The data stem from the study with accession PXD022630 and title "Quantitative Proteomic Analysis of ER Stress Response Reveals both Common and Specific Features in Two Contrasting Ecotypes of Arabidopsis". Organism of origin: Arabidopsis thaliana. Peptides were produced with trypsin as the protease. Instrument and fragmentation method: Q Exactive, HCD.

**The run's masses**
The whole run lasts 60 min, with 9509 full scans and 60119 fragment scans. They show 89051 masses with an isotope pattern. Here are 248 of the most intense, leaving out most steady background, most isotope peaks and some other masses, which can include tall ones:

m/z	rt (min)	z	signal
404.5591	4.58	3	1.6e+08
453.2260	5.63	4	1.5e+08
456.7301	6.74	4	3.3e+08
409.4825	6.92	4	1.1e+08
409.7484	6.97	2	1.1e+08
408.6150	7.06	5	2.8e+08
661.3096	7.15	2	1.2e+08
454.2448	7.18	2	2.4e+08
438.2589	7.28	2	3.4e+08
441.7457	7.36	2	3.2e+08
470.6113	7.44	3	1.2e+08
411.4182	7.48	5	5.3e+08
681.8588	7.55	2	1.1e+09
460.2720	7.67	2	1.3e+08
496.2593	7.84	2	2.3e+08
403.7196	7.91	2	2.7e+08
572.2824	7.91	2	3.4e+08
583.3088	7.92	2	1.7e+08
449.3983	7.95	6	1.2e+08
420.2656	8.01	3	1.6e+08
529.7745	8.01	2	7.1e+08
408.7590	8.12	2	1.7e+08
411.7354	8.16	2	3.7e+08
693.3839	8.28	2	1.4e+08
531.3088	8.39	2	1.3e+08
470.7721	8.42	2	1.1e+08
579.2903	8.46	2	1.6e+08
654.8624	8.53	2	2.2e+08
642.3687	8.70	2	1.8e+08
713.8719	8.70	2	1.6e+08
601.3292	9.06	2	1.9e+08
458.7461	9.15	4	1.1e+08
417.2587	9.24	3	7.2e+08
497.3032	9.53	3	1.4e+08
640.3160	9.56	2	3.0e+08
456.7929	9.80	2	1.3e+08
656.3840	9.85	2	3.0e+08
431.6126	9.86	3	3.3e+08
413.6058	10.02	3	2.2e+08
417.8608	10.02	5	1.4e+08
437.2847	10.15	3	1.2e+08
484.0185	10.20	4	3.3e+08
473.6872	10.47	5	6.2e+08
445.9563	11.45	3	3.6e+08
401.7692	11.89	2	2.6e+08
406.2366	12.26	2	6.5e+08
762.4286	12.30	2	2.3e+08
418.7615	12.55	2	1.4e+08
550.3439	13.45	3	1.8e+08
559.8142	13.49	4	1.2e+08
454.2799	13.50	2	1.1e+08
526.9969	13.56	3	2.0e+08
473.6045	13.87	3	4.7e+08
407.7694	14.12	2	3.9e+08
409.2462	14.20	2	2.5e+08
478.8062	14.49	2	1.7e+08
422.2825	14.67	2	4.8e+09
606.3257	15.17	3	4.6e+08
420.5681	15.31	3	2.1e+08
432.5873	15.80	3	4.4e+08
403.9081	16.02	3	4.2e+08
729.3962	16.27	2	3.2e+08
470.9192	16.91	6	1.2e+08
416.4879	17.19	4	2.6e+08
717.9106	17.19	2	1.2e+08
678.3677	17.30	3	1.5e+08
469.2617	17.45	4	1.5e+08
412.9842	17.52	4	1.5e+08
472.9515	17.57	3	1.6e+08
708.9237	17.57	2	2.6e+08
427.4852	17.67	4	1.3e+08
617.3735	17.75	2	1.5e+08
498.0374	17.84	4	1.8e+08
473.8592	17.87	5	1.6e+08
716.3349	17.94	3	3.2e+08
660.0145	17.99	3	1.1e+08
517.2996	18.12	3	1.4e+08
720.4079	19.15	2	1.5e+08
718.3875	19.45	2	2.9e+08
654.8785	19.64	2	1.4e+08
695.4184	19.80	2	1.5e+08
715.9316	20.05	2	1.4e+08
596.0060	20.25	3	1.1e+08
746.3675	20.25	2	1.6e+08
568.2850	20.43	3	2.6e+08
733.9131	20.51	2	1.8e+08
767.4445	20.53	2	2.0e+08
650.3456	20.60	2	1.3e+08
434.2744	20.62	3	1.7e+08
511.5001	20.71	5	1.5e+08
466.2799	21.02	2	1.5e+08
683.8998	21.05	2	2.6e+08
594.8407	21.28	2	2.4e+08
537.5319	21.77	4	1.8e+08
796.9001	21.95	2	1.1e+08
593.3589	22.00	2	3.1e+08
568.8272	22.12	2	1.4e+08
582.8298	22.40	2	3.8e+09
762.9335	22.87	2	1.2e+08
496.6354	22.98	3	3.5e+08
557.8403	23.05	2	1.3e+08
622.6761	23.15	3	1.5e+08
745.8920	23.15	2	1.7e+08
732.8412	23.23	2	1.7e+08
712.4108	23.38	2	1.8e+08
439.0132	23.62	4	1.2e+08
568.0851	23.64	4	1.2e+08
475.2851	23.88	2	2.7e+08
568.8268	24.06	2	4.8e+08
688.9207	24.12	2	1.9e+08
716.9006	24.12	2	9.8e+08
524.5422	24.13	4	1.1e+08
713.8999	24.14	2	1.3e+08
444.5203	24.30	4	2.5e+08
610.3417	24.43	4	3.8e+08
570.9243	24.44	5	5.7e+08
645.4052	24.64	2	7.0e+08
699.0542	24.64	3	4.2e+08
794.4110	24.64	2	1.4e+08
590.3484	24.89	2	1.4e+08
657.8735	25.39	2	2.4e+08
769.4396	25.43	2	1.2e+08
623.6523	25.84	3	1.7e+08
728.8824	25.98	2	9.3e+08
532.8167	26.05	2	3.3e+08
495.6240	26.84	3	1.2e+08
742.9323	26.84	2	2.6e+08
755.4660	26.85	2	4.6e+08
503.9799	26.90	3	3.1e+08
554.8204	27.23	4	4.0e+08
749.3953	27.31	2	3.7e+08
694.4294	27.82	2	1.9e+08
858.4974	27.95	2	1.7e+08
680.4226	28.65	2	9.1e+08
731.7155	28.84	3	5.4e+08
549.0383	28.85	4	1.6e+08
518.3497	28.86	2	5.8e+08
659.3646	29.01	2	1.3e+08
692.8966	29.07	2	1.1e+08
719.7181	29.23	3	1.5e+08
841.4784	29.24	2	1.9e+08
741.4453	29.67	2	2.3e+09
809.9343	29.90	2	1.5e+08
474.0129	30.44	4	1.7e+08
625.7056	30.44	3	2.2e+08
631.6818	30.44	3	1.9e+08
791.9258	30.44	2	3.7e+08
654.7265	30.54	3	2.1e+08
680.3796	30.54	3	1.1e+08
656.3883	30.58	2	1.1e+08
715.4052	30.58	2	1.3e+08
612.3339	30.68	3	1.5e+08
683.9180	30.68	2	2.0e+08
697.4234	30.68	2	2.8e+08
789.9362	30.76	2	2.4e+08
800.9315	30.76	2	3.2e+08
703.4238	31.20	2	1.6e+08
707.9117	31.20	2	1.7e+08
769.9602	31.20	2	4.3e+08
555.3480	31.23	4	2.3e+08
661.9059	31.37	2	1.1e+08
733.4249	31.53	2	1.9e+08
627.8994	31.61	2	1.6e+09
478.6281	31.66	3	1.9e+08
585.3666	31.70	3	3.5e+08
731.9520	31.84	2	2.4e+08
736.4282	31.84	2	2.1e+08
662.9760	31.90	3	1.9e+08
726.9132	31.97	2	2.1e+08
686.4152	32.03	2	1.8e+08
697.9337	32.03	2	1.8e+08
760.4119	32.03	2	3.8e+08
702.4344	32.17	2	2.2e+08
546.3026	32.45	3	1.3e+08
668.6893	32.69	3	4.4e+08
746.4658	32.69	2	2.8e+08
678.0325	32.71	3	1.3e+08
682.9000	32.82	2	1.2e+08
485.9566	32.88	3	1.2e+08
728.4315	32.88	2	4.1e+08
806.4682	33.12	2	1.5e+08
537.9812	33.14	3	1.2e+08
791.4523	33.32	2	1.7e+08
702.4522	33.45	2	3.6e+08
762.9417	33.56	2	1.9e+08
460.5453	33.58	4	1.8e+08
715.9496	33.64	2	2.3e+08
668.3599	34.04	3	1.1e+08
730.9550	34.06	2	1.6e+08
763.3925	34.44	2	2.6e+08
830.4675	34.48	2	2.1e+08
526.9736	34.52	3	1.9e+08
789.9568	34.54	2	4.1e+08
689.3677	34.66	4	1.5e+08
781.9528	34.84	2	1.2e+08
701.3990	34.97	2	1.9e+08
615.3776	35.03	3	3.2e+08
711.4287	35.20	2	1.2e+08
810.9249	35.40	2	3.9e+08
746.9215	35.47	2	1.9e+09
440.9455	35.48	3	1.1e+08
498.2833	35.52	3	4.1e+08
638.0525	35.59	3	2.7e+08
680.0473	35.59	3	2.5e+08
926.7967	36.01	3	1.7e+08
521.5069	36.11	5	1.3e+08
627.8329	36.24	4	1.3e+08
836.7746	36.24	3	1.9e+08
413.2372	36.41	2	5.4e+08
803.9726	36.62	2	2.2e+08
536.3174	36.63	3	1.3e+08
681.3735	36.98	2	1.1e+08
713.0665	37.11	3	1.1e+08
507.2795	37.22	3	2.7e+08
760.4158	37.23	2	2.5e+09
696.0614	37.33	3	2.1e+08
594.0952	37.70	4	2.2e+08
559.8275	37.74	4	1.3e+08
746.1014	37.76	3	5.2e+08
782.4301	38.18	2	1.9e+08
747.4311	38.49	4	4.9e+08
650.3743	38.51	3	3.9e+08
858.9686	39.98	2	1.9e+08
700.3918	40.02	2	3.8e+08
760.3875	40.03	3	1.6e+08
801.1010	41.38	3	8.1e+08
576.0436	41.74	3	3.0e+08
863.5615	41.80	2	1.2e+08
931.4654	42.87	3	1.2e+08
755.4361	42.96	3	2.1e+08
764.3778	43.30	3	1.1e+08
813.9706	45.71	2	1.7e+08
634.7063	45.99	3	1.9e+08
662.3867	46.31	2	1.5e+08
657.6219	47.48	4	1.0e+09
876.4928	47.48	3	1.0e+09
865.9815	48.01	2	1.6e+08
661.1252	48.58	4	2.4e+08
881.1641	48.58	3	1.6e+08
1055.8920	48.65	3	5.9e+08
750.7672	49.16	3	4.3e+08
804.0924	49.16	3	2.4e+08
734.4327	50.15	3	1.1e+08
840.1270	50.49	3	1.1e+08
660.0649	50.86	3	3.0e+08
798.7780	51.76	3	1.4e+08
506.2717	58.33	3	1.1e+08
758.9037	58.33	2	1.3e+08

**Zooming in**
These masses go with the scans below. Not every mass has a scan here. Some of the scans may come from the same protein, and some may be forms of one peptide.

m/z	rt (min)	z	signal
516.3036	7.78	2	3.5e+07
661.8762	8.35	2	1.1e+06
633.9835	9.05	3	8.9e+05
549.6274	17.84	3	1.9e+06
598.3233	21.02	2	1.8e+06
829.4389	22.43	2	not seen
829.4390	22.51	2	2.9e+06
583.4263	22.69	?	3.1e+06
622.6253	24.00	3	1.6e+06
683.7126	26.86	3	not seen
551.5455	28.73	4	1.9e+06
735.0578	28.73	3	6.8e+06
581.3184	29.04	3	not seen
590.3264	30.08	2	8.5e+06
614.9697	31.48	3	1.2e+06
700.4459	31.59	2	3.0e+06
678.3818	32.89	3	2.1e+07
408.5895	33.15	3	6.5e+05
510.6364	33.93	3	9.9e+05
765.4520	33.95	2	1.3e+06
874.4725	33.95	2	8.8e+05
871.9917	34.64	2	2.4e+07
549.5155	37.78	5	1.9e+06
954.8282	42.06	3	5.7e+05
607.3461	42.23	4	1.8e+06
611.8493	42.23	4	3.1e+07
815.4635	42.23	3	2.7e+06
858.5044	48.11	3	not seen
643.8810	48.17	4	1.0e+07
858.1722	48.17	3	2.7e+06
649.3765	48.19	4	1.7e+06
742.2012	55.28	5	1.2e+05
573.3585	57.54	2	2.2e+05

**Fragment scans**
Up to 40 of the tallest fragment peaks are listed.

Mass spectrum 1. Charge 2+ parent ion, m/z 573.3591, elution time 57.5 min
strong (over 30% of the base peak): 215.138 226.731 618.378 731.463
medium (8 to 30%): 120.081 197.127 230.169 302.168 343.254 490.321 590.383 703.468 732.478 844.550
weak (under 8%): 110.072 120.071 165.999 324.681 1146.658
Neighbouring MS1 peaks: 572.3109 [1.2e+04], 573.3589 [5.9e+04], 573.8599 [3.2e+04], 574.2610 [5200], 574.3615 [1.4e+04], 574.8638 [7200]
Ranking:
- (tmt)-LFQLLSPV (confident, 99%)
Fragment assignments:
m/z 215.138: y2
m/z 618.378: b3
m/z 731.463: b4
m/z 120.081: imm(F)
m/z 230.169: whole tag
m/z 844.550: b5
m/z 732.478: b4 isotope
m/z 343.254: b1
m/z 490.321: b2
m/z 197.127: y2-H2O
m/z 703.468: a4
m/z 302.168: y3
m/z 590.383: a3

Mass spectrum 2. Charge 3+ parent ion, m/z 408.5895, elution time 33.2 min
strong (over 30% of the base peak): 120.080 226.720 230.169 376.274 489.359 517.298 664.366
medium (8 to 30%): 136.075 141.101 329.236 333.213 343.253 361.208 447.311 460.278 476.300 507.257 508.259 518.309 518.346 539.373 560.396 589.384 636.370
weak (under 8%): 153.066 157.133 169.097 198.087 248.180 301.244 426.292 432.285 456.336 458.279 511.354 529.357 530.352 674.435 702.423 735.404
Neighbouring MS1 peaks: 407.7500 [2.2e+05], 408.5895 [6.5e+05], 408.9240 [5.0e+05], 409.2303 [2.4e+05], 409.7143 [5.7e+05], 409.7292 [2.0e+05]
Ranking:
- (tmt)-MVGFALK(tmt) (confident, 99%)
Fragment assignments:
m/z 376.274: y1
m/z 120.080: imm(F)
m/z 517.298: b3
m/z 230.169: whole tag
m/z 664.366: b4
m/z 489.359: y2
m/z 636.370: a4
m/z 361.208: b1
m/z 460.278: b2
m/z 560.396: y3
m/z 333.213: a1
m/z 518.309: b3 isotope
m/z 735.404: b5

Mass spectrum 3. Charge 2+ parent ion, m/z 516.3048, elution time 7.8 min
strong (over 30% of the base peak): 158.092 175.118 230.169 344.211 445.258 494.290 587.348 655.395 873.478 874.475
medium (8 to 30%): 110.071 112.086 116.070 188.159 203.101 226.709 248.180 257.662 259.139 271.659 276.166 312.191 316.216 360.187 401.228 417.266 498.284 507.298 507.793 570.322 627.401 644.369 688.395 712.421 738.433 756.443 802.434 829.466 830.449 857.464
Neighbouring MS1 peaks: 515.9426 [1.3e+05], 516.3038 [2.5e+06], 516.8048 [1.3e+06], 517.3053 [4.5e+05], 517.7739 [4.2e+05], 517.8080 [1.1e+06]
Ranking:
- (tmt)-NTPITTR (confident, 99%)
Fragment assignments:
m/z 175.118: y1
m/z 445.258: b2
m/z 230.169: whole tag
m/z 655.395: b4
m/z 344.211: b1
m/z 587.348: y5
m/z 158.092: y1-NH3
m/z 756.443: b5
m/z 627.401: a4
m/z 417.266: a2
m/z 507.793: parent-NH3++
m/z 259.139: y2-NH3
m/z 507.298: parent-H2O++
m/z 360.187: y3-NH3
m/z 112.086: imm(R-NH3)
m/z 688.395: y6
m/z 570.322: y5-NH3
m/z 203.101: internal TT
m/z 316.216: a1
m/z 738.433: b5-H2O
m/z 312.191: internal TPI
m/z 276.166: y2

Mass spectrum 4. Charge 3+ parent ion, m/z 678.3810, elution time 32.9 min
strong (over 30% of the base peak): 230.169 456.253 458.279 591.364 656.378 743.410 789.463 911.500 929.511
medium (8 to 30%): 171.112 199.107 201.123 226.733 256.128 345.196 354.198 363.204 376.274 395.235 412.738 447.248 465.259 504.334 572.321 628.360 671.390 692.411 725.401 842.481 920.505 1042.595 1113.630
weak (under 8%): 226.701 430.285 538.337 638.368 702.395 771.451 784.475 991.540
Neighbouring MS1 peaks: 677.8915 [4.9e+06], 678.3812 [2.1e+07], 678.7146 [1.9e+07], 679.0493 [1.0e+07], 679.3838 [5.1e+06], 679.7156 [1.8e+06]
Ranking:
- (tmt)-DIPTSVSLAMPTSQK(tmt) (confident, 99%)
Fragment assignments:
m/z 789.463: y5
m/z 911.500: b7-H2O
m/z 458.279: b2
m/z 743.410: b5
m/z 591.364: y3
m/z 230.169: whole tag
m/z 929.511: b7
m/z 656.378: b4
m/z 376.274: y1
m/z 692.411: y4
m/z 725.401: b5-H2O
m/z 345.196: b1
m/z 1113.630: b9
m/z 504.334: y2
m/z 395.235: y5++
m/z 920.505: y6
m/z 171.112: internal PT-CO
m/z 842.481: b6
m/z 199.107: internal PT
m/z 1042.595: b8
m/z 201.123: internal SL
m/z 991.540: y7
m/z 638.368: b4-H2O
m/z 430.285: a2
m/z 771.451: y5-H2O

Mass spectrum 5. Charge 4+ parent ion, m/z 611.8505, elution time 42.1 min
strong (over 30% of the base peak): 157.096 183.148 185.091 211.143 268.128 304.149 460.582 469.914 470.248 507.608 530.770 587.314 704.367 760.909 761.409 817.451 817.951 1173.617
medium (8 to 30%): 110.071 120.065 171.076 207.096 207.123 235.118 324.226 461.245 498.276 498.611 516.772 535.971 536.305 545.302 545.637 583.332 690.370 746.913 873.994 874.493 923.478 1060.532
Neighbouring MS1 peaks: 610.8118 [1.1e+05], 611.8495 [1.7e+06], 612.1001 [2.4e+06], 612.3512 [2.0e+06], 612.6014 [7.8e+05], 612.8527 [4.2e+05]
Ranking:
- (tmt)-LEDHQAHLPHLILPLLAPST (confident, 99%)
Fragment assignments:
m/z 704.367: b10++
m/z 470.248: b10+++ isotope
m/z 469.914: b10+++
m/z 304.149: y3
m/z 507.608: b11+++
m/z 761.409: b11++ isotope
m/z 185.091: internal PS
m/z 760.909: b11++
m/z 183.148: internal LP-CO
m/z 817.951: b12++ isotope
m/z 1173.617: b8
m/z 817.451: b12++
m/z 157.096: internal PS-CO
m/z 211.143: internal LP
m/z 530.770: b7++
m/z 874.493: b13++ isotope
m/z 545.637: b12+++ isotope
m/z 110.071: imm(H)
m/z 235.118: internal PH
m/z 207.123: internal PH-CO
m/z 545.302: b12+++
m/z 873.994: b13++
m/z 207.096: y2
m/z 1060.532: b7
m/z 324.226: internal ILP
m/z 923.478: b6
m/z 120.065: y1

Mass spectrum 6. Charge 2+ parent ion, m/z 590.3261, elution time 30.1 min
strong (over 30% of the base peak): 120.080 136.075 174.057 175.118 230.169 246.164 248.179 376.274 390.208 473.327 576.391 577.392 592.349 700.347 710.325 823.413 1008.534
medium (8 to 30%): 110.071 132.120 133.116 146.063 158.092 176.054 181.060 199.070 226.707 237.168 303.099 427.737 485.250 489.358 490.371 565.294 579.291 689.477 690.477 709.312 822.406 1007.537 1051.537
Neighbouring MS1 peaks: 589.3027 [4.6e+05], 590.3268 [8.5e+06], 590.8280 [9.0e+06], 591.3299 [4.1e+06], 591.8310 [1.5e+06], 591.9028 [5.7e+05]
Ranking:
- (ac)-MESTISLK(tmt) (confident, 99%)
Fragment assignments:
m/z 376.274: y1
m/z 230.169: whole tag
m/z 576.391: y3
m/z 174.057: b1
m/z 489.358: y2
m/z 146.063: a1
m/z 303.099: b2
m/z 689.477: y4

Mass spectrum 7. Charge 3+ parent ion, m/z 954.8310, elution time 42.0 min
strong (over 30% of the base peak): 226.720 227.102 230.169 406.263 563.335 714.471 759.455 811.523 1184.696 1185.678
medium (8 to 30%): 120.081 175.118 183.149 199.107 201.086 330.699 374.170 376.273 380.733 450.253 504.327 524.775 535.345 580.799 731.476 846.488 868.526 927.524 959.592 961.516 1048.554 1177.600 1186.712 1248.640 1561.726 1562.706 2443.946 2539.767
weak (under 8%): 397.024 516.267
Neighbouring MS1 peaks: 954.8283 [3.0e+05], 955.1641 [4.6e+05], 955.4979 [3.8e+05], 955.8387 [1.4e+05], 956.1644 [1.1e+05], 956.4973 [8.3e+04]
Ranking:
- (tmt)-GYLPVSDSEAEDSVPEFPPLQK(tmt) (confident, 99%)
Fragment assignments:
m/z 811.523: y5
m/z 563.335: b3
m/z 759.455: b5
m/z 406.263: y5++
m/z 1184.696: y8
m/z 227.102: internal PE
m/z 714.471: y4
m/z 230.169: whole tag
m/z 961.516: b7
m/z 376.273: y1
m/z 1177.600: b9
m/z 846.488: b6
m/z 450.253: b2
m/z 504.327: y2
m/z 201.086: internal EA
m/z 199.107: internal PE-CO
m/z 120.081: imm(F)
m/z 1248.640: b10
m/z 535.345: a3
m/z 1048.554: b8
m/z 1561.726: b13-H2O
m/z 374.170: internal PEF
m/z 1562.706: b13-H2O isotope

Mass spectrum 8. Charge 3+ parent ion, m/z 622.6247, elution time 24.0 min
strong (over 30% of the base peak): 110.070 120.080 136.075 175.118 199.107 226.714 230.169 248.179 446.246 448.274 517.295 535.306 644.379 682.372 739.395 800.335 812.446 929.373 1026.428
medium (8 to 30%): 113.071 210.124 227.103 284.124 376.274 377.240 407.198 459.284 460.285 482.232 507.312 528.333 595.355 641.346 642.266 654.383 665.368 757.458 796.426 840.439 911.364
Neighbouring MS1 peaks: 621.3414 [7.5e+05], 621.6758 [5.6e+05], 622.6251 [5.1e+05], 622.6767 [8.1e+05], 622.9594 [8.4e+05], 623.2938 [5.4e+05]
Ranking:
- (tmt)-FASFGTPEGTC(cam)GSYR (confident, 99%)
Fragment assignments:
m/z 535.306: b3
m/z 739.395: b5
m/z 800.335: y7
m/z 120.080: imm(F)
m/z 230.169: whole tag
m/z 199.107: internal TP
m/z 929.373: y8
m/z 175.118: y1
m/z 682.372: b4
m/z 1026.428: y9
m/z 136.075: imm(Y)
m/z 448.274: b2
m/z 517.295: b3-H2O
m/z 812.446: a6
m/z 642.266: y5
m/z 227.103: internal PE
m/z 377.240: b1
m/z 840.439: b6
m/z 654.383: a4
m/z 482.232: y4
m/z 507.312: a3
m/z 911.364: y8-H2O
m/z 407.198: y3-H2O
m/z 284.124: internal PEG

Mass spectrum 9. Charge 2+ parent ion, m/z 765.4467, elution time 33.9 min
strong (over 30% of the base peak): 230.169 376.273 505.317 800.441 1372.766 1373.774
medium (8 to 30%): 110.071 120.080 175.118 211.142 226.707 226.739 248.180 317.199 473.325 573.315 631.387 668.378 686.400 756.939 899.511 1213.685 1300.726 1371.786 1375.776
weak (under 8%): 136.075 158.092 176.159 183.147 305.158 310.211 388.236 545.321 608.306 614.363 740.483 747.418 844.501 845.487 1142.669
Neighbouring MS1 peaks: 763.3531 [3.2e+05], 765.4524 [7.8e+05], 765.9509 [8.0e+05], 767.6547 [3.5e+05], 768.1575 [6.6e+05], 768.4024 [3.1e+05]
Ranking:
- (tmt)-SAGQINVPIVFR (confident, 99%)
Fragment assignments:
m/z 230.169: whole tag
m/z 800.441: b6
m/z 573.315: b4
m/z 899.511: b7
m/z 175.118: y1
m/z 120.080: imm(F)
m/z 317.199: b1
m/z 631.387: y5
m/z 686.400: b5
m/z 756.939: parent-NH3++
m/z 1213.685: y11
m/z 388.236: b2
m/z 545.321: a4
m/z 310.211: internal VPI
m/z 1142.669: y10
m/z 844.501: y7
m/z 158.092: y1-NH3
m/z 305.158: y2-NH3
m/z 614.363: y5-NH3

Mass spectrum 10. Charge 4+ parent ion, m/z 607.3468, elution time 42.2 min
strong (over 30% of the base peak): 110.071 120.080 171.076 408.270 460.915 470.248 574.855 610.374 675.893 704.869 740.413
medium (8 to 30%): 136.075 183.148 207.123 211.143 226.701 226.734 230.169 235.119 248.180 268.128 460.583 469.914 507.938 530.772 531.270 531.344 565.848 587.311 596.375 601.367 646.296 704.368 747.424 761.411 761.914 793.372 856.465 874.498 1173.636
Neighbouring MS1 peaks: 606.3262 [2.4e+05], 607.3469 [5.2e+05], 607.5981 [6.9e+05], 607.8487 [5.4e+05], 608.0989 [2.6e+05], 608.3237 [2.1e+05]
Ranking:
- (tmt)-LEDHQAHLPHLILPLLAPST(-h2o) (unlikely, 25%)
- (tmt)-LEDHQAHLPHLILPLLAPS(-h2o)T (unlikely, 15%)
Too few site-determining ions to place the modification firmly.
Fragment assignments (first sequence):
m/z 171.076: y2-H2O
m/z 704.869: b10++ isotope
m/z 110.071: imm(H)
m/z 470.248: y5
m/z 704.368: b10++
m/z 587.311: b3
m/z 469.914: b10+++
m/z 230.169: whole tag
m/z 531.270: b7++ isotope
m/z 530.772: b7++
m/z 268.128: y3-H2O
m/z 1173.636: b8

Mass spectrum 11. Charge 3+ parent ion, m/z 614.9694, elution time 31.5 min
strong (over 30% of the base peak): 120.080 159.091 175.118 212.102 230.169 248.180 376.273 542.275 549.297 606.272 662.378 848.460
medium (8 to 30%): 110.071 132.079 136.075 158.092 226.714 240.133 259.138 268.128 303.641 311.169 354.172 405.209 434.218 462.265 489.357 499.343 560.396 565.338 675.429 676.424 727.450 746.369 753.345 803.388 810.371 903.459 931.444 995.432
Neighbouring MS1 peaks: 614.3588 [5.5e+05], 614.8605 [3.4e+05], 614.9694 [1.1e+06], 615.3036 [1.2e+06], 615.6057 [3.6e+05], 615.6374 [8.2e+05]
Ranking:
- (tmt)-GM(ox)GDFGGQWLSSVTR (confident, 99%)
Fragment assignments:
m/z 159.091: imm(W)
m/z 549.297: y5
m/z 120.080: imm(F)
m/z 662.378: y6
m/z 230.169: whole tag
m/z 606.272: b4
m/z 542.275: b4-CH4SO
m/z 848.460: y7
m/z 175.118: y1
m/z 931.444: b8-CH4SO
m/z 995.432: b8
m/z 462.265: y4
m/z 259.138: y2-NH3
m/z 810.371: b6
m/z 753.345: b5
m/z 803.388: b7-CH4SO
m/z 746.369: b6-CH4SO
m/z 434.218: b2
m/z 158.092: y1-NH3

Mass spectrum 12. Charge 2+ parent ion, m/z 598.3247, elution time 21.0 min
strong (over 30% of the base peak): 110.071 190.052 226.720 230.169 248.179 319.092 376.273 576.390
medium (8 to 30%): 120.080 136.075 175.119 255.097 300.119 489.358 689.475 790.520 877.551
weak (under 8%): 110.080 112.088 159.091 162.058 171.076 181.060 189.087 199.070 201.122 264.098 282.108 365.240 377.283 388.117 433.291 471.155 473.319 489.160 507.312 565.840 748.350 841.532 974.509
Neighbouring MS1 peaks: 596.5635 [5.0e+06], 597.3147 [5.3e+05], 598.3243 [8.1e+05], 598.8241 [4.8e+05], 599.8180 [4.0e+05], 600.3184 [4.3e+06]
Relative to scan 6, the neutral mass is about 16.00 Da heavier. The peaks in common include that scan's y1, y2, y3 and y4. Shifted by that mass: that scan's b1 to 190.052, b2 to 319.092.
Ranking:
- (ac)-M(ox)ESTISLK(tmt) (confident, 99%)
Fragment assignments:
m/z 190.052: b1
m/z 576.390: y3
m/z 230.169: whole tag
m/z 376.273: y1
m/z 319.092: b2
m/z 489.358: y2
m/z 689.475: y4
m/z 255.097: b2-CH4SO
m/z 790.520: y5
m/z 877.551: y6
m/z 171.076: internal ST-H2O
m/z 377.283: y1 isotope
m/z 162.058: a1
m/z 489.160: b4-H2O
m/z 189.087: internal ST
m/z 201.122: internal IS
m/z 388.117: b3-H2O

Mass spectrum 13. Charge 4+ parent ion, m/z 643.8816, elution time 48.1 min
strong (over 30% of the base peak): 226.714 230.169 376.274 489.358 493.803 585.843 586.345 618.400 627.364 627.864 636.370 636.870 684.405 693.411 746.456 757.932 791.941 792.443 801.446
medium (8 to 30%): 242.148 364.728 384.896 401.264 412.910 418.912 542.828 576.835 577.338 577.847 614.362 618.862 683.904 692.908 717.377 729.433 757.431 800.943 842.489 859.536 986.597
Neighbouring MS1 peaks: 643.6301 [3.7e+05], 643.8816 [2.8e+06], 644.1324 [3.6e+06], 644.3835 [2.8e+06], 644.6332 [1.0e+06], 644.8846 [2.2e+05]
Ranking:
- (tmt)-K(tmt)VDANPSTLESILQELK(tmt) (confident, 99%)
Fragment assignments:
m/z 627.864: b8-NH3++
m/z 792.443: b11-NH3++
m/z 376.274: y1
m/z 627.364: b8-H2O++
m/z 636.870: b8++ isotope
m/z 489.358: y2
m/z 636.370: b8++
m/z 493.803: b5++
m/z 618.400: y3
m/z 791.941: b11-H2O++
m/z 746.456: y4
m/z 586.345: y8-NH3++
m/z 230.169: whole tag
m/z 585.843: b7++
m/z 693.411: y10-NH3++
m/z 684.405: b9-NH3++
m/z 757.431: b10++
m/z 986.597: b5
m/z 401.264: b3++
m/z 729.433: y4-NH3
m/z 577.338: b7-NH3++
m/z 859.536: y5
m/z 683.904: b9-H2O++
m/z 692.908: b9++
m/z 242.148: internal LQ
m/z 800.943: b11++
m/z 576.835: b7-H2O++
m/z 577.847: b7-NH3++ isotope
m/z 364.728: y4-H2O++

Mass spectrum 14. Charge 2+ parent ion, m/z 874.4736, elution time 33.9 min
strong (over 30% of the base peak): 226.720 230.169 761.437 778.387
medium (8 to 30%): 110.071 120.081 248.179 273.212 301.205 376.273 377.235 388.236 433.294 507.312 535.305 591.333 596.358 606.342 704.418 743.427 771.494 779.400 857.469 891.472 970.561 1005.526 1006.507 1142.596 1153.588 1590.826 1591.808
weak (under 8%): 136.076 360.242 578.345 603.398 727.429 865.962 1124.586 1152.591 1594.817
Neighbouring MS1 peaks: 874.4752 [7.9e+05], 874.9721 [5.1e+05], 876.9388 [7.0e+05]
Ranking:
- (tmt)-ASFAGDLNFYGK(tmt) (confident, 99%)
Fragment assignments:
m/z 230.169: whole tag
m/z 778.387: b6
m/z 376.273: y1
m/z 433.294: y2
m/z 388.236: b2
m/z 301.205: b1
m/z 596.358: y3
m/z 970.561: y6
m/z 1005.526: b8
m/z 779.400: b6 isotope
m/z 273.212: a1
m/z 120.081: imm(F)
m/z 743.427: y4
m/z 535.305: b3
m/z 857.469: y5
m/z 507.312: a3
m/z 606.342: b4
m/z 891.472: b7
m/z 1153.588: b9 isotope
m/z 1142.596: y8
m/z 865.962: parent-NH3++
m/z 360.242: a2
m/z 136.076: imm(Y)
m/z 1124.586: y8-H2O
m/z 578.345: y3-H2O
m/z 1152.591: b9

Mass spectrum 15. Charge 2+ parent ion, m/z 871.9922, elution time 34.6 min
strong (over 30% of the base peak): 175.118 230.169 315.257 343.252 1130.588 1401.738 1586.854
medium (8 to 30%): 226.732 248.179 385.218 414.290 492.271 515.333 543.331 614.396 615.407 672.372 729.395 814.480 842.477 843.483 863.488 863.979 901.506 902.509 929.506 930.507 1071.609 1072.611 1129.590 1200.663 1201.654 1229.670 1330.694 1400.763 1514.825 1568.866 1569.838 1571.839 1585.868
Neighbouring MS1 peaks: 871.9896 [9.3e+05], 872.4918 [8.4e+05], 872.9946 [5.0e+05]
Ranking:
- (tmt)-LAEEGISAEVINLR (confident, 99%)
Fragment assignments:
m/z 230.169: whole tag
m/z 343.252: b1
m/z 175.118: y1
m/z 315.257: a1
m/z 414.290: b2
m/z 543.331: b3
m/z 1072.611: y10 isotope
m/z 729.395: b5
m/z 1129.590: b9
m/z 1071.609: y10
m/z 672.372: b4
m/z 614.396: y5
m/z 842.477: b6
m/z 814.480: y7
m/z 901.506: y8
m/z 1200.663: y11
m/z 515.333: y4
m/z 615.407: y5 isotope
m/z 385.218: y3-NH3
m/z 1568.866: b13
m/z 929.506: b7

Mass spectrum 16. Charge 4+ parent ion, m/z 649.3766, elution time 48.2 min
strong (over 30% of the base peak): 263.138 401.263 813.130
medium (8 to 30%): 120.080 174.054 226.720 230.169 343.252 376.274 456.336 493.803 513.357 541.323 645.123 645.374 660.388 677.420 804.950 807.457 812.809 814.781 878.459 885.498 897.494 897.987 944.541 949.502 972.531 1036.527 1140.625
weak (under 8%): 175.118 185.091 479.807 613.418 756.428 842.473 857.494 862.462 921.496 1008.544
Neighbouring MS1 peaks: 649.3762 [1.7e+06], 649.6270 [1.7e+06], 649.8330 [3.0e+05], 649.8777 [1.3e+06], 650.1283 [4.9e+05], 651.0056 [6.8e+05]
Ranking: no reliable match

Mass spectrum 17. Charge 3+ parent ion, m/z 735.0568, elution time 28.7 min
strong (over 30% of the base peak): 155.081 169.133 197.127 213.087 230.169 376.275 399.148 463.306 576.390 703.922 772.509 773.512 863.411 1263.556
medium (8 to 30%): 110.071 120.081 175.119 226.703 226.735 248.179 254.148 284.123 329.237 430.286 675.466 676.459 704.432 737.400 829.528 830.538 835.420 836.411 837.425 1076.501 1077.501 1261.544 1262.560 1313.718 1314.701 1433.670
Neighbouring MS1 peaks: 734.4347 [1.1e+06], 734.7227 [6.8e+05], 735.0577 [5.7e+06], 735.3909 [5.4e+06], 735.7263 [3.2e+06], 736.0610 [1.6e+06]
Ranking:
- (tmt)-VTC(cam)GSEPDADLGPVISK(tmt) (confident, 99%)
Fragment assignments:
m/z 463.306: y2
m/z 576.390: y3
m/z 230.169: whole tag
m/z 863.411: b6
m/z 399.148: internal PDAD
m/z 376.275: y1
m/z 773.512: y5 isotope
m/z 772.509: y5
m/z 830.538: y6 isotope
m/z 829.528: y6
m/z 329.237: b1
m/z 254.148: internal GPV
m/z 1261.544: b10
m/z 430.286: b2
m/z 835.420: a6
m/z 284.123: internal PDA

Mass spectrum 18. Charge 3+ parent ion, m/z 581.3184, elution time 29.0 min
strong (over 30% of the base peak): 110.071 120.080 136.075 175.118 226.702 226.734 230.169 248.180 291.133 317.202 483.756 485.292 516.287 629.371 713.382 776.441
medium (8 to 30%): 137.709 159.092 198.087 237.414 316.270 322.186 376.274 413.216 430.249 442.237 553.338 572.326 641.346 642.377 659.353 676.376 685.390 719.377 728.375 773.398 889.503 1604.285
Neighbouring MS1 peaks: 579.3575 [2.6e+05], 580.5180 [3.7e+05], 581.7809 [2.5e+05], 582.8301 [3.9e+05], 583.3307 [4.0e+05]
Ranking: no reliable match

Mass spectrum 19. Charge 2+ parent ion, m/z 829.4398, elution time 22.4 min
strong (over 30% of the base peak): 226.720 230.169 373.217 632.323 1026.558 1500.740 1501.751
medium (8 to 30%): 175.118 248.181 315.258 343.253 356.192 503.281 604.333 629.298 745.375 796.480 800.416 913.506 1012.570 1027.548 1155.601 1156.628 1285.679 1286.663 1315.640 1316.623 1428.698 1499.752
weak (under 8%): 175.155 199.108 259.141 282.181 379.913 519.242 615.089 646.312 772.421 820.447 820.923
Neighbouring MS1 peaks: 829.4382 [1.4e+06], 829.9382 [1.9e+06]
Ranking:
- (tmt)-LC(cam)EPALVSGEPTR (confident, 99%)
Fragment assignments:
m/z 230.169: whole tag
m/z 1026.558: y10
m/z 373.217: y3
m/z 632.323: b3
m/z 356.192: y3-NH3
m/z 1027.548: y10 isotope
m/z 343.253: b1
m/z 1315.640: y12
m/z 175.118: y1
m/z 913.506: b6
m/z 800.416: b5
m/z 604.333: a3
m/z 503.281: b2
m/z 1285.679: b10
m/z 315.258: a1
m/z 1316.623: y12 isotope
m/z 1155.601: y11
m/z 1286.663: b10 isotope
m/z 1012.570: b7
m/z 1156.628: b9
m/z 745.375: y7
m/z 629.298: y6-NH3
m/z 772.421: a5
m/z 199.108: internal PT
m/z 646.312: y6
m/z 259.141: y2-NH3
m/z 282.181: internal PAL
m/z 820.923: parent-NH3++
m/z 820.447: parent-H2O++

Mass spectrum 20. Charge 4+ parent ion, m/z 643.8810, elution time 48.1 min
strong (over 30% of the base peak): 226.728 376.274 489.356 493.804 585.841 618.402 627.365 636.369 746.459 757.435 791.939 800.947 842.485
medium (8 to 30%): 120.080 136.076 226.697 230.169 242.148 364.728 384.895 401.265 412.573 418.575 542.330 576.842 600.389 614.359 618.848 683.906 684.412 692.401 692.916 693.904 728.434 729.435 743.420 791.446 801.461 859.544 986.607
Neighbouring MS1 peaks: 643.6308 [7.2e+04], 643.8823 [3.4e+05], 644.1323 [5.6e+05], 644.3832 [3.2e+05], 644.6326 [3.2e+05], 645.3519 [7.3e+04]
Same precursor as scan 13 and at about the same time. The peaks in common include that scan's b9++, b10++, b11++, y1, y2, y3, y4 and y5.
Ranking:
- (tmt)-K(tmt)VDANPSTLESILQELK(tmt) (confident, 99%)
Fragment assignments:
m/z 791.939: b11-H2O++
m/z 636.369: b8++
m/z 376.274: y1
m/z 627.365: b8-H2O++
m/z 493.804: b5++
m/z 489.356: y2
m/z 618.402: y3
m/z 585.841: b7++
m/z 757.435: b10++
m/z 746.459: y4
m/z 800.947: b11++
m/z 230.169: whole tag
m/z 692.916: b9++
m/z 729.435: y4-NH3
m/z 859.544: y5
m/z 986.607: b5
m/z 576.842: b7-H2O++
m/z 364.728: y4-H2O++
m/z 684.412: b9-H2O++ isotope
m/z 683.906: b9-H2O++
m/z 401.265: b3++
m/z 542.330: b6++
m/z 801.461: b11++ isotope
m/z 600.389: y3-H2O
m/z 242.148: internal LQ

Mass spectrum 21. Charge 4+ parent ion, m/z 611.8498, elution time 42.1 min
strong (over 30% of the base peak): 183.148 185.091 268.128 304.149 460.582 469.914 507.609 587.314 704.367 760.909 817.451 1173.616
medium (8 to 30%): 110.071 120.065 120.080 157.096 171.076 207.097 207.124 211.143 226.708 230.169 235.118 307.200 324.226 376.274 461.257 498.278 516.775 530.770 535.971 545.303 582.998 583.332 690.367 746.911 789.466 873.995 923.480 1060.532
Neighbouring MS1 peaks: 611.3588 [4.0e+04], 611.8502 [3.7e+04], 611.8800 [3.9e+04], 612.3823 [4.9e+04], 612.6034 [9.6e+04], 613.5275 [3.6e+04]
The same precursor as scan 5 and at about the same time. The peaks in common include scan 5's b11++, b11+++, b12++, b12+++, b13++, y1, y2 and y3.
Ranking:
- (tmt)-LEDHQAHLPHLILPLLAPST (confident, 99%)
Fragment assignments:
m/z 704.367: b10++
m/z 469.914: b10+++
m/z 507.609: b11+++
m/z 304.149: y3
m/z 185.091: internal PS
m/z 760.909: b11++
m/z 817.451: b12++
m/z 183.148: internal LP-CO
m/z 1173.616: b8
m/z 211.143: internal LP
m/z 157.096: internal PS-CO
m/z 530.770: b7++
m/z 545.303: b12+++
m/z 873.995: b13++
m/z 235.118: internal PH
m/z 110.071: imm(H)
m/z 207.124: internal PH-CO
m/z 230.169: whole tag
m/z 207.097: y2
m/z 1060.532: b7
m/z 324.226: internal ILP
m/z 583.332: b13+++ isotope
m/z 582.998: b13+++
m/z 120.065: y1
m/z 923.480: b6

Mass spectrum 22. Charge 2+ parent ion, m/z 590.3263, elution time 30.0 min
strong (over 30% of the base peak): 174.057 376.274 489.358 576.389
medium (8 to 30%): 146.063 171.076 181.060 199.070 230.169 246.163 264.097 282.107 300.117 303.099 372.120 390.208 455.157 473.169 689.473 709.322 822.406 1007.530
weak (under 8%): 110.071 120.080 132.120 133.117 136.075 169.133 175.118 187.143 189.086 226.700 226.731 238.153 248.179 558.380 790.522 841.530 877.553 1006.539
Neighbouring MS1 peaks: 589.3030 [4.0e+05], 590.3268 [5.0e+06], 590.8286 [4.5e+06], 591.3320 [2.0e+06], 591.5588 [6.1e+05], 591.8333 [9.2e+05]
Same precursor as scan 6 and at about the same time. Recurring here: that scan's b1, b2, y1, y2, y3 and y4.
Ranking:
- (ac)-MESTISLK(tmt) (confident, 99%)
Fragment assignments:
m/z 576.389: y3
m/z 376.274: y1
m/z 174.057: b1
m/z 489.358: y2
m/z 303.099: b2
m/z 689.473: y4
m/z 230.169: whole tag
m/z 146.063: a1
m/z 372.120: b3-H2O
m/z 473.169: b4-H2O
m/z 171.076: internal ST-H2O
m/z 790.522: y5
m/z 877.553: y6
m/z 189.086: internal ST
m/z 558.380: y3-H2O

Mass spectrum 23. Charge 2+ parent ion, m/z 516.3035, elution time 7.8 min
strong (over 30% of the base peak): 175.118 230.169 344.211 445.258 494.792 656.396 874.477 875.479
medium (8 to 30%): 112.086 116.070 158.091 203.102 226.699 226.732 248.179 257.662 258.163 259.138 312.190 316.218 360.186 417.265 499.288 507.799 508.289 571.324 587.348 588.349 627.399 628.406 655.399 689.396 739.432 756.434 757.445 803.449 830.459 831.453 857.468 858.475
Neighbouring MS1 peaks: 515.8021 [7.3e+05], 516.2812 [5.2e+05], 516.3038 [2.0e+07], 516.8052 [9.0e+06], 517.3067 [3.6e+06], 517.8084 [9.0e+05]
Same precursor as scan 3 and at about the same time. Shared peaks include scan 3's b1, b2, b4, b5, y1 and y5.
Ranking:
- (tmt)-NTPITTR (confident, 99%)
Fragment assignments:
m/z 175.118: y1
m/z 445.258: b2
m/z 230.169: whole tag
m/z 344.211: b1
m/z 158.091: y1-NH3
m/z 655.399: b4
m/z 417.265: a2
m/z 587.348: y5
m/z 112.086: imm(R-NH3)
m/z 259.138: y2-NH3
m/z 360.186: y3-NH3
m/z 756.434: b5
m/z 627.399: a4
m/z 312.190: internal TPI
m/z 316.218: a1

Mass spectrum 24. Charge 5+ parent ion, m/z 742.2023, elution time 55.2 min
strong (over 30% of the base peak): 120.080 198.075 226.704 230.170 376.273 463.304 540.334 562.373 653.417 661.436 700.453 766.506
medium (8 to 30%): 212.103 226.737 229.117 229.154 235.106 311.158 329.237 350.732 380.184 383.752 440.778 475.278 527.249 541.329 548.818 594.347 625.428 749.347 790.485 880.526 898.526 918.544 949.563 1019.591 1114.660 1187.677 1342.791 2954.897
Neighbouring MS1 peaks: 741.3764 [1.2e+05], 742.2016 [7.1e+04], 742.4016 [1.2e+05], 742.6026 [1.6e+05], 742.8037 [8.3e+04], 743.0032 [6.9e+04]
Ranking:
- (tmt)-VPNLIGGSFVESQSSSFIDVINPATQEVVSK(tmt) (confident, 99%)
Fragment assignments:
m/z 653.417: b4
m/z 463.304: y2
m/z 120.080: imm(F)
m/z 562.373: y3
m/z 376.273: y1
m/z 540.334: b3
m/z 230.170: whole tag
m/z 661.436: y4
m/z 766.506: b5
m/z 329.237: b1
m/z 790.485: y5
m/z 949.563: b8-H2O
m/z 527.249: internal PATQE
m/z 1187.677: y9
m/z 918.544: y6
m/z 541.329: b3 isotope
m/z 235.106: internal SF
m/z 1114.660: b9
m/z 880.526: b7
m/z 229.117: internal VE
m/z 1019.591: y7
m/z 594.347: y9++
m/z 212.103: internal PN
m/z 625.428: a4

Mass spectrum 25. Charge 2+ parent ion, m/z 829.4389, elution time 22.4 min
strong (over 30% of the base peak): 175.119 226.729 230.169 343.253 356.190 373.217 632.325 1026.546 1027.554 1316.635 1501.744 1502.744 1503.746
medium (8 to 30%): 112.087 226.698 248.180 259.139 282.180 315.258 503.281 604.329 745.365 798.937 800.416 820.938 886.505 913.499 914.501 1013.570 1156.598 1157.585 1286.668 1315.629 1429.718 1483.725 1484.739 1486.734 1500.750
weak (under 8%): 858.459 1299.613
Same precursor as scan 19 and at about the same time. The peaks in common include scan 19's b3, b5, b6, y1, y3, y7, y10 and y12.
Ranking:
- (tmt)-LC(cam)EPALVSGEPTR (confident, 99%)
Fragment assignments:
m/z 230.169: whole tag
m/z 373.217: y3
m/z 632.325: b3
m/z 343.253: b1
m/z 1026.546: y10
m/z 356.190: y3-NH3
m/z 175.119: y1
m/z 315.258: a1
m/z 604.329: a3
m/z 503.281: b2
m/z 914.501: b6 isotope
m/z 800.416: b5
m/z 913.499: b6
m/z 1156.598: b9
m/z 1315.629: y12
m/z 259.139: y2-NH3
m/z 820.938: parent-NH3++
m/z 1157.585: b9 isotope
m/z 1484.739: b12 isotope
m/z 282.180: internal PAL
m/z 112.087: imm(R-NH3)
m/z 745.365: y7
m/z 1483.725: b12
m/z 858.459: y8

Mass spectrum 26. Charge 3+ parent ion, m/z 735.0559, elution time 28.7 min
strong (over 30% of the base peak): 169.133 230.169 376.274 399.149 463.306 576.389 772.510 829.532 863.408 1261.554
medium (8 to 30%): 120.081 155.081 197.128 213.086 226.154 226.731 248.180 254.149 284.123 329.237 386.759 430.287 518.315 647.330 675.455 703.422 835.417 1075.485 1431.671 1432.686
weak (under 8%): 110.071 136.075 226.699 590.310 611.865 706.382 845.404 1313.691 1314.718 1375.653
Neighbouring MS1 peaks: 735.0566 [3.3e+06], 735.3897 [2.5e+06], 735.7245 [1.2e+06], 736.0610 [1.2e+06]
Same precursor as scan 17 and at about the same time. Shared peaks include that scan's b2, b6, b10, y1, y2, y3, y5 and y6.
Ranking:
- (tmt)-VTC(cam)GSEPDADLGPVISK(tmt) (confident, 99%)
Fragment assignments:
m/z 463.306: y2
m/z 576.389: y3
m/z 863.408: b6
m/z 376.274: y1
m/z 230.169: whole tag
m/z 399.149: internal PDAD
m/z 772.510: y5
m/z 169.133: internal PV-CO
m/z 1261.554: b10
m/z 829.532: y6
m/z 155.081: internal GP
m/z 213.086: internal PD
m/z 197.128: internal PV
m/z 835.417: a6
m/z 254.149: internal GPV
m/z 647.330: b4
m/z 329.237: b1
m/z 284.123: internal PDA
m/z 675.455: y4
m/z 1075.485: b8
m/z 1432.686: b12 isotope
m/z 386.759: y5++
m/z 430.287: b2
m/z 1431.671: b12
m/z 590.310: b3
m/z 845.404: b6-H2O

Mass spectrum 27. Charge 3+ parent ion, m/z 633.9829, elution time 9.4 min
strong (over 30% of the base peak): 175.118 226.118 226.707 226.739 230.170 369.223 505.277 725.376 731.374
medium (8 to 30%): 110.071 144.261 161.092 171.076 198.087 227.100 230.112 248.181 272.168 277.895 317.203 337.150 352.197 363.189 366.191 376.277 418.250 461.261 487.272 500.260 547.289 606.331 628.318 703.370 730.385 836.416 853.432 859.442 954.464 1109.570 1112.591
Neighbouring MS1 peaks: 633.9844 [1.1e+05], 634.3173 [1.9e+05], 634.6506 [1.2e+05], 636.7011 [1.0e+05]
Ranking:
- (tmt)-STSPEQSTQPQMPPR (confident, 99%)
Fragment assignments:
m/z 725.376: y6
m/z 505.277: b3
m/z 731.374: b5
m/z 230.170: whole tag
m/z 369.223: y3
m/z 226.118: internal QP
m/z 175.118: y1
m/z 487.272: b3-H2O
m/z 352.197: y3-NH3
m/z 859.442: b6
m/z 363.189: y6++
m/z 227.100: internal PE
m/z 500.260: y4
m/z 418.250: b2
m/z 628.318: y5
m/z 853.432: y7
m/z 836.416: y7-NH3
m/z 954.464: y8
m/z 230.112: internal TQ
m/z 272.168: y2
m/z 703.370: a5
m/z 317.203: b1

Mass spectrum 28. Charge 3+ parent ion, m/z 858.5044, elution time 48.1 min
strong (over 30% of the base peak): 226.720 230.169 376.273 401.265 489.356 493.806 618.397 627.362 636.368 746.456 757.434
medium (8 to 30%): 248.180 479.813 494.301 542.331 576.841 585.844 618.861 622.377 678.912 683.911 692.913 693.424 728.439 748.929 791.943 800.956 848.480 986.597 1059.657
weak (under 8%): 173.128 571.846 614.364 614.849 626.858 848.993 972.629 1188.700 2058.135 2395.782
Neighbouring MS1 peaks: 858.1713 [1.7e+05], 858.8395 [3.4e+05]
Ranking:
- (tmt)-K(tmt)VDANPSTLESILQELK(tmt) selected as M+1 (confident, 99%)
Fragment assignments:
m/z 627.362: b8-H2O++
m/z 493.806: b5++
m/z 746.456: y4
m/z 489.356: y2
m/z 757.434: b10++
m/z 618.397: y3
m/z 230.169: whole tag
m/z 636.368: b8++
m/z 401.265: b3++
m/z 376.273: y1
m/z 791.943: b11-H2O++
m/z 986.597: b5
m/z 585.844: b7++
m/z 692.913: b9++
m/z 800.956: b11++
m/z 494.301: b5++ isotope
m/z 1059.657: y7
m/z 576.841: b7-H2O++
m/z 683.911: b9-H2O++
m/z 848.480: b12-H2O++
m/z 542.331: b6++
m/z 748.929: b10-NH3++
m/z 693.424: b9++ isotope
m/z 728.439: y4-H2O
m/z 1188.700: y8
m/z 972.629: y6
m/z 848.993: b12-NH3++

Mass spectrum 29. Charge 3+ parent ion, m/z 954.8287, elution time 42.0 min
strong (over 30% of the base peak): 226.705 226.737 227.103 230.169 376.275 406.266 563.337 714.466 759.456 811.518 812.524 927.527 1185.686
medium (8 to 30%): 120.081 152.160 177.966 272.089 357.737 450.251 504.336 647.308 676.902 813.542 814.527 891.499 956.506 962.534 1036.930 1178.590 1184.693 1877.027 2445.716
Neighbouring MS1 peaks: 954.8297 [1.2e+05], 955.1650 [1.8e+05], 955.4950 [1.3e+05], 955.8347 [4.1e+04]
The same precursor as scan 7 and at about the same time. Shared peaks include that scan's b3, b5, y1, y2, y4, y5, y5++ and y8.
Ranking:
- (tmt)-GYLPVSDSEAEDSVPEFPPLQK(tmt) (probable, 90%)
Fragment assignments:
m/z 563.337: b3
m/z 811.518: y5
m/z 230.169: whole tag
m/z 759.456: b5
m/z 406.266: y5++
m/z 714.466: y4
m/z 376.275: y1
m/z 1184.693: y8
m/z 504.336: y2
m/z 450.251: b2
m/z 120.081: imm(F)
m/z 357.737: y4++

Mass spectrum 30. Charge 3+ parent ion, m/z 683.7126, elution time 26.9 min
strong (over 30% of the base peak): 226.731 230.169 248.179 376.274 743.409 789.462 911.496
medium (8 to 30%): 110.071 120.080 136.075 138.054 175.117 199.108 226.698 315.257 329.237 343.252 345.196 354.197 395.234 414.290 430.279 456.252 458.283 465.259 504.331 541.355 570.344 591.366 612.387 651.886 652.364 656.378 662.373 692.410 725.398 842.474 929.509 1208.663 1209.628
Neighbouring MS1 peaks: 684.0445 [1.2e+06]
Relative to scan 4, the neutral mass is about 15.99 Da heavier. Recurring here: that scan's b6, b7, y1, y2, y3, y4, y5 and y5++.
Ranking:
- (tmt)-DIPTSVSLAM(ox)PTSQK(tmt) (confident, 99%)
Fragment assignments:
m/z 230.169: whole tag
m/z 789.462: y5
m/z 376.274: y1
m/z 911.496: b7-H2O
m/z 743.409: b5
m/z 591.366: y3
m/z 458.283: b2
m/z 656.378: b4
m/z 692.410: y4
m/z 504.331: y2
m/z 929.509: b7
m/z 842.474: b6
m/z 345.196: b1
m/z 725.398: b5-H2O
m/z 395.234: y5++
m/z 430.279: a2
m/z 199.108: internal PT
m/z 662.373: parent-CH4SO+++

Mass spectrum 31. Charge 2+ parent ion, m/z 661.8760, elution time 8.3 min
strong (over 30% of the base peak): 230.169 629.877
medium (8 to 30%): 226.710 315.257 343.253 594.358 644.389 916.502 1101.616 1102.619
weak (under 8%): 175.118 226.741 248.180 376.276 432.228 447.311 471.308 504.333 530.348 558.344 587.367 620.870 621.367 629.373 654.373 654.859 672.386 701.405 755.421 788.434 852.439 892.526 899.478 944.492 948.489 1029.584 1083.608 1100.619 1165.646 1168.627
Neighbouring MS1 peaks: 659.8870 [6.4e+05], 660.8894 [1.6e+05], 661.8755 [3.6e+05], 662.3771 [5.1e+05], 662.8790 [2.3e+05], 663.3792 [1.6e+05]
Ranking:
- (tmt)-IQSNM(ox)GAK(tmt) (confident, 99%)
Fragment assignments:
m/z 629.877: parent-CH4SO++
m/z 230.169: whole tag
m/z 644.389: a4
m/z 343.253: b1
m/z 315.257: a1
m/z 916.502: y7-CH4SO
m/z 788.434: y6-CH4SO
m/z 504.333: y3
m/z 376.276: y1
m/z 471.308: b2
m/z 672.386: b4
m/z 654.373: b4-H2O
m/z 587.367: y4-CH4SO
m/z 558.344: b3
m/z 701.405: y5-CH4SO
m/z 447.311: y2
m/z 852.439: y6
m/z 530.348: a3
m/z 755.421: b5-CH4SO

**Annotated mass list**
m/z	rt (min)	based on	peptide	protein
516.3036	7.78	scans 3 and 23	(tmt)-NTPITTR	ALDH6B2
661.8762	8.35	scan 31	(tmt)-IQSNM(ox)GAK(tmt)	ALDH6B2
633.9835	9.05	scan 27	(tmt)-STSPEQSTQPQMPPR	ALDH6B2
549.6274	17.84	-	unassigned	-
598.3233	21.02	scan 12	(ac)-M(ox)ESTISLK(tmt)	TOM7-1
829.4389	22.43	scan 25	(tmt)-LC(cam)EPALVSGEPTR	BGAL1
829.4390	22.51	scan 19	(tmt)-LC(cam)EPALVSGEPTR	BGAL1
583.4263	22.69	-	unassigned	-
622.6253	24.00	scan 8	(tmt)-FASFGTPEGTC(cam)GSYR	BGAL1
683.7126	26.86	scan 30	(tmt)-DIPTSVSLAM(ox)PTSQK(tmt)	ALDH6B2
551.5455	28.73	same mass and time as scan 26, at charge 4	(tmt)-VTC(cam)GSEPDADLGPVISK(tmt)	ALDH6B2
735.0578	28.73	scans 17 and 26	(tmt)-VTC(cam)GSEPDADLGPVISK(tmt)	ALDH6B2
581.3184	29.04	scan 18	unassigned	-
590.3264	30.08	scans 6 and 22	(ac)-MESTISLK(tmt)	TOM7-1
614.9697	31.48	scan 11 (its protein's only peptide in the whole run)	(tmt)-GM(ox)GDFGGQWLSSVTR	ndhM (rests on one peptide)
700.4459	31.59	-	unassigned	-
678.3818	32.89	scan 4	(tmt)-DIPTSVSLAMPTSQK(tmt)	ALDH6B2
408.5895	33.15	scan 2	(tmt)-MVGFALK(tmt)	PDH2
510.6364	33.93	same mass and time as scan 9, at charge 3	(tmt)-SAGQINVPIVFR	PDH2
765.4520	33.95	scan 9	(tmt)-SAGQINVPIVFR	PDH2
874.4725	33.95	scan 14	(tmt)-ASFAGDLNFYGK(tmt)	ALDH6B2
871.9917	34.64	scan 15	(tmt)-LAEEGISAEVINLR	PDH2
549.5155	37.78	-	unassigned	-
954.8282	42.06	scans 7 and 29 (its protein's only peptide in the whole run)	(tmt)-GYLPVSDSEAEDSVPEFPPLQK(tmt)	Uncharacterized protein (A0A654FYQ9) (rests on one peptide)
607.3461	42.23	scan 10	(tmt)-LEDHQAHLPHLILPLLAPST(-h2o) (only a guess)	Thioredoxin-like protein Clot (A0A178UN17), if the peptide is right
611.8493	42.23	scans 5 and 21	(tmt)-LEDHQAHLPHLILPLLAPST	Thioredoxin-like protein Clot (A0A178UN17)
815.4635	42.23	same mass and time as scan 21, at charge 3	(tmt)-LEDHQAHLPHLILPLLAPST	Thioredoxin-like protein Clot (A0A178UN17)
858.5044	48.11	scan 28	(tmt)-K(tmt)VDANPSTLESILQELK(tmt) selected as M+1	Thioredoxin-like protein Clot (A0A178UN17)
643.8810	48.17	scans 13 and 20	(tmt)-K(tmt)VDANPSTLESILQELK(tmt)	Thioredoxin-like protein Clot (A0A178UN17)
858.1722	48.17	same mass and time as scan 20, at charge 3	(tmt)-K(tmt)VDANPSTLESILQELK(tmt)	Thioredoxin-like protein Clot (A0A178UN17)
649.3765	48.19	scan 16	unassigned	-
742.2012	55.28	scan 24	(tmt)-VPNLIGGSFVESQSSSFIDVINPATQEVVSK(tmt)	ALDH6B2
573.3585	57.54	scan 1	(tmt)-LFQLLSPV	TOM7-1

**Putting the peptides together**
- Scans 1, 6, 12 and 22: 2 peptides of Mitochondrial import receptor subunit TOM7-1 (TOM7-1, Q9ASY8). These scans cover residues 1-8 and 68-75 of its 75 residues.
- Scans 2, 9 and 15: 3 peptides of Pyruvate dehydrogenase E1 component subunit beta-1, mitochondrial (PDH2, Q38799). These scans cover residues 137-148, 248-254 and 259-272 of its 363 residues.
- Scans 3, 4, 14, 17, 23, 24, 26, 27, 30 and 31: 7 peptides of Methylmalonate-semialdehyde dehydrogenase [acylating], mitochondrial (ALDH6B2, Q0WM29). These scans cover residues 99-144, 169-175, 354-361, 419-435, 563-574 and 592-606 of its 607 residues.
- Scans 5, 13, 20, 21 and 28: 2 peptides of Thioredoxin-like protein Clot (AXX17_At5g40770, A0A178UN17). These scans cover residues 5-21 and 115-134 of its 134 residues. Scan 10 may belong here too.
- Scans 8, 19 and 25: 2 peptides of Beta-galactosidase 1 (BGAL1, Q9SCW1). These scans cover residues 348-360 and 782-796 of its 847 residues.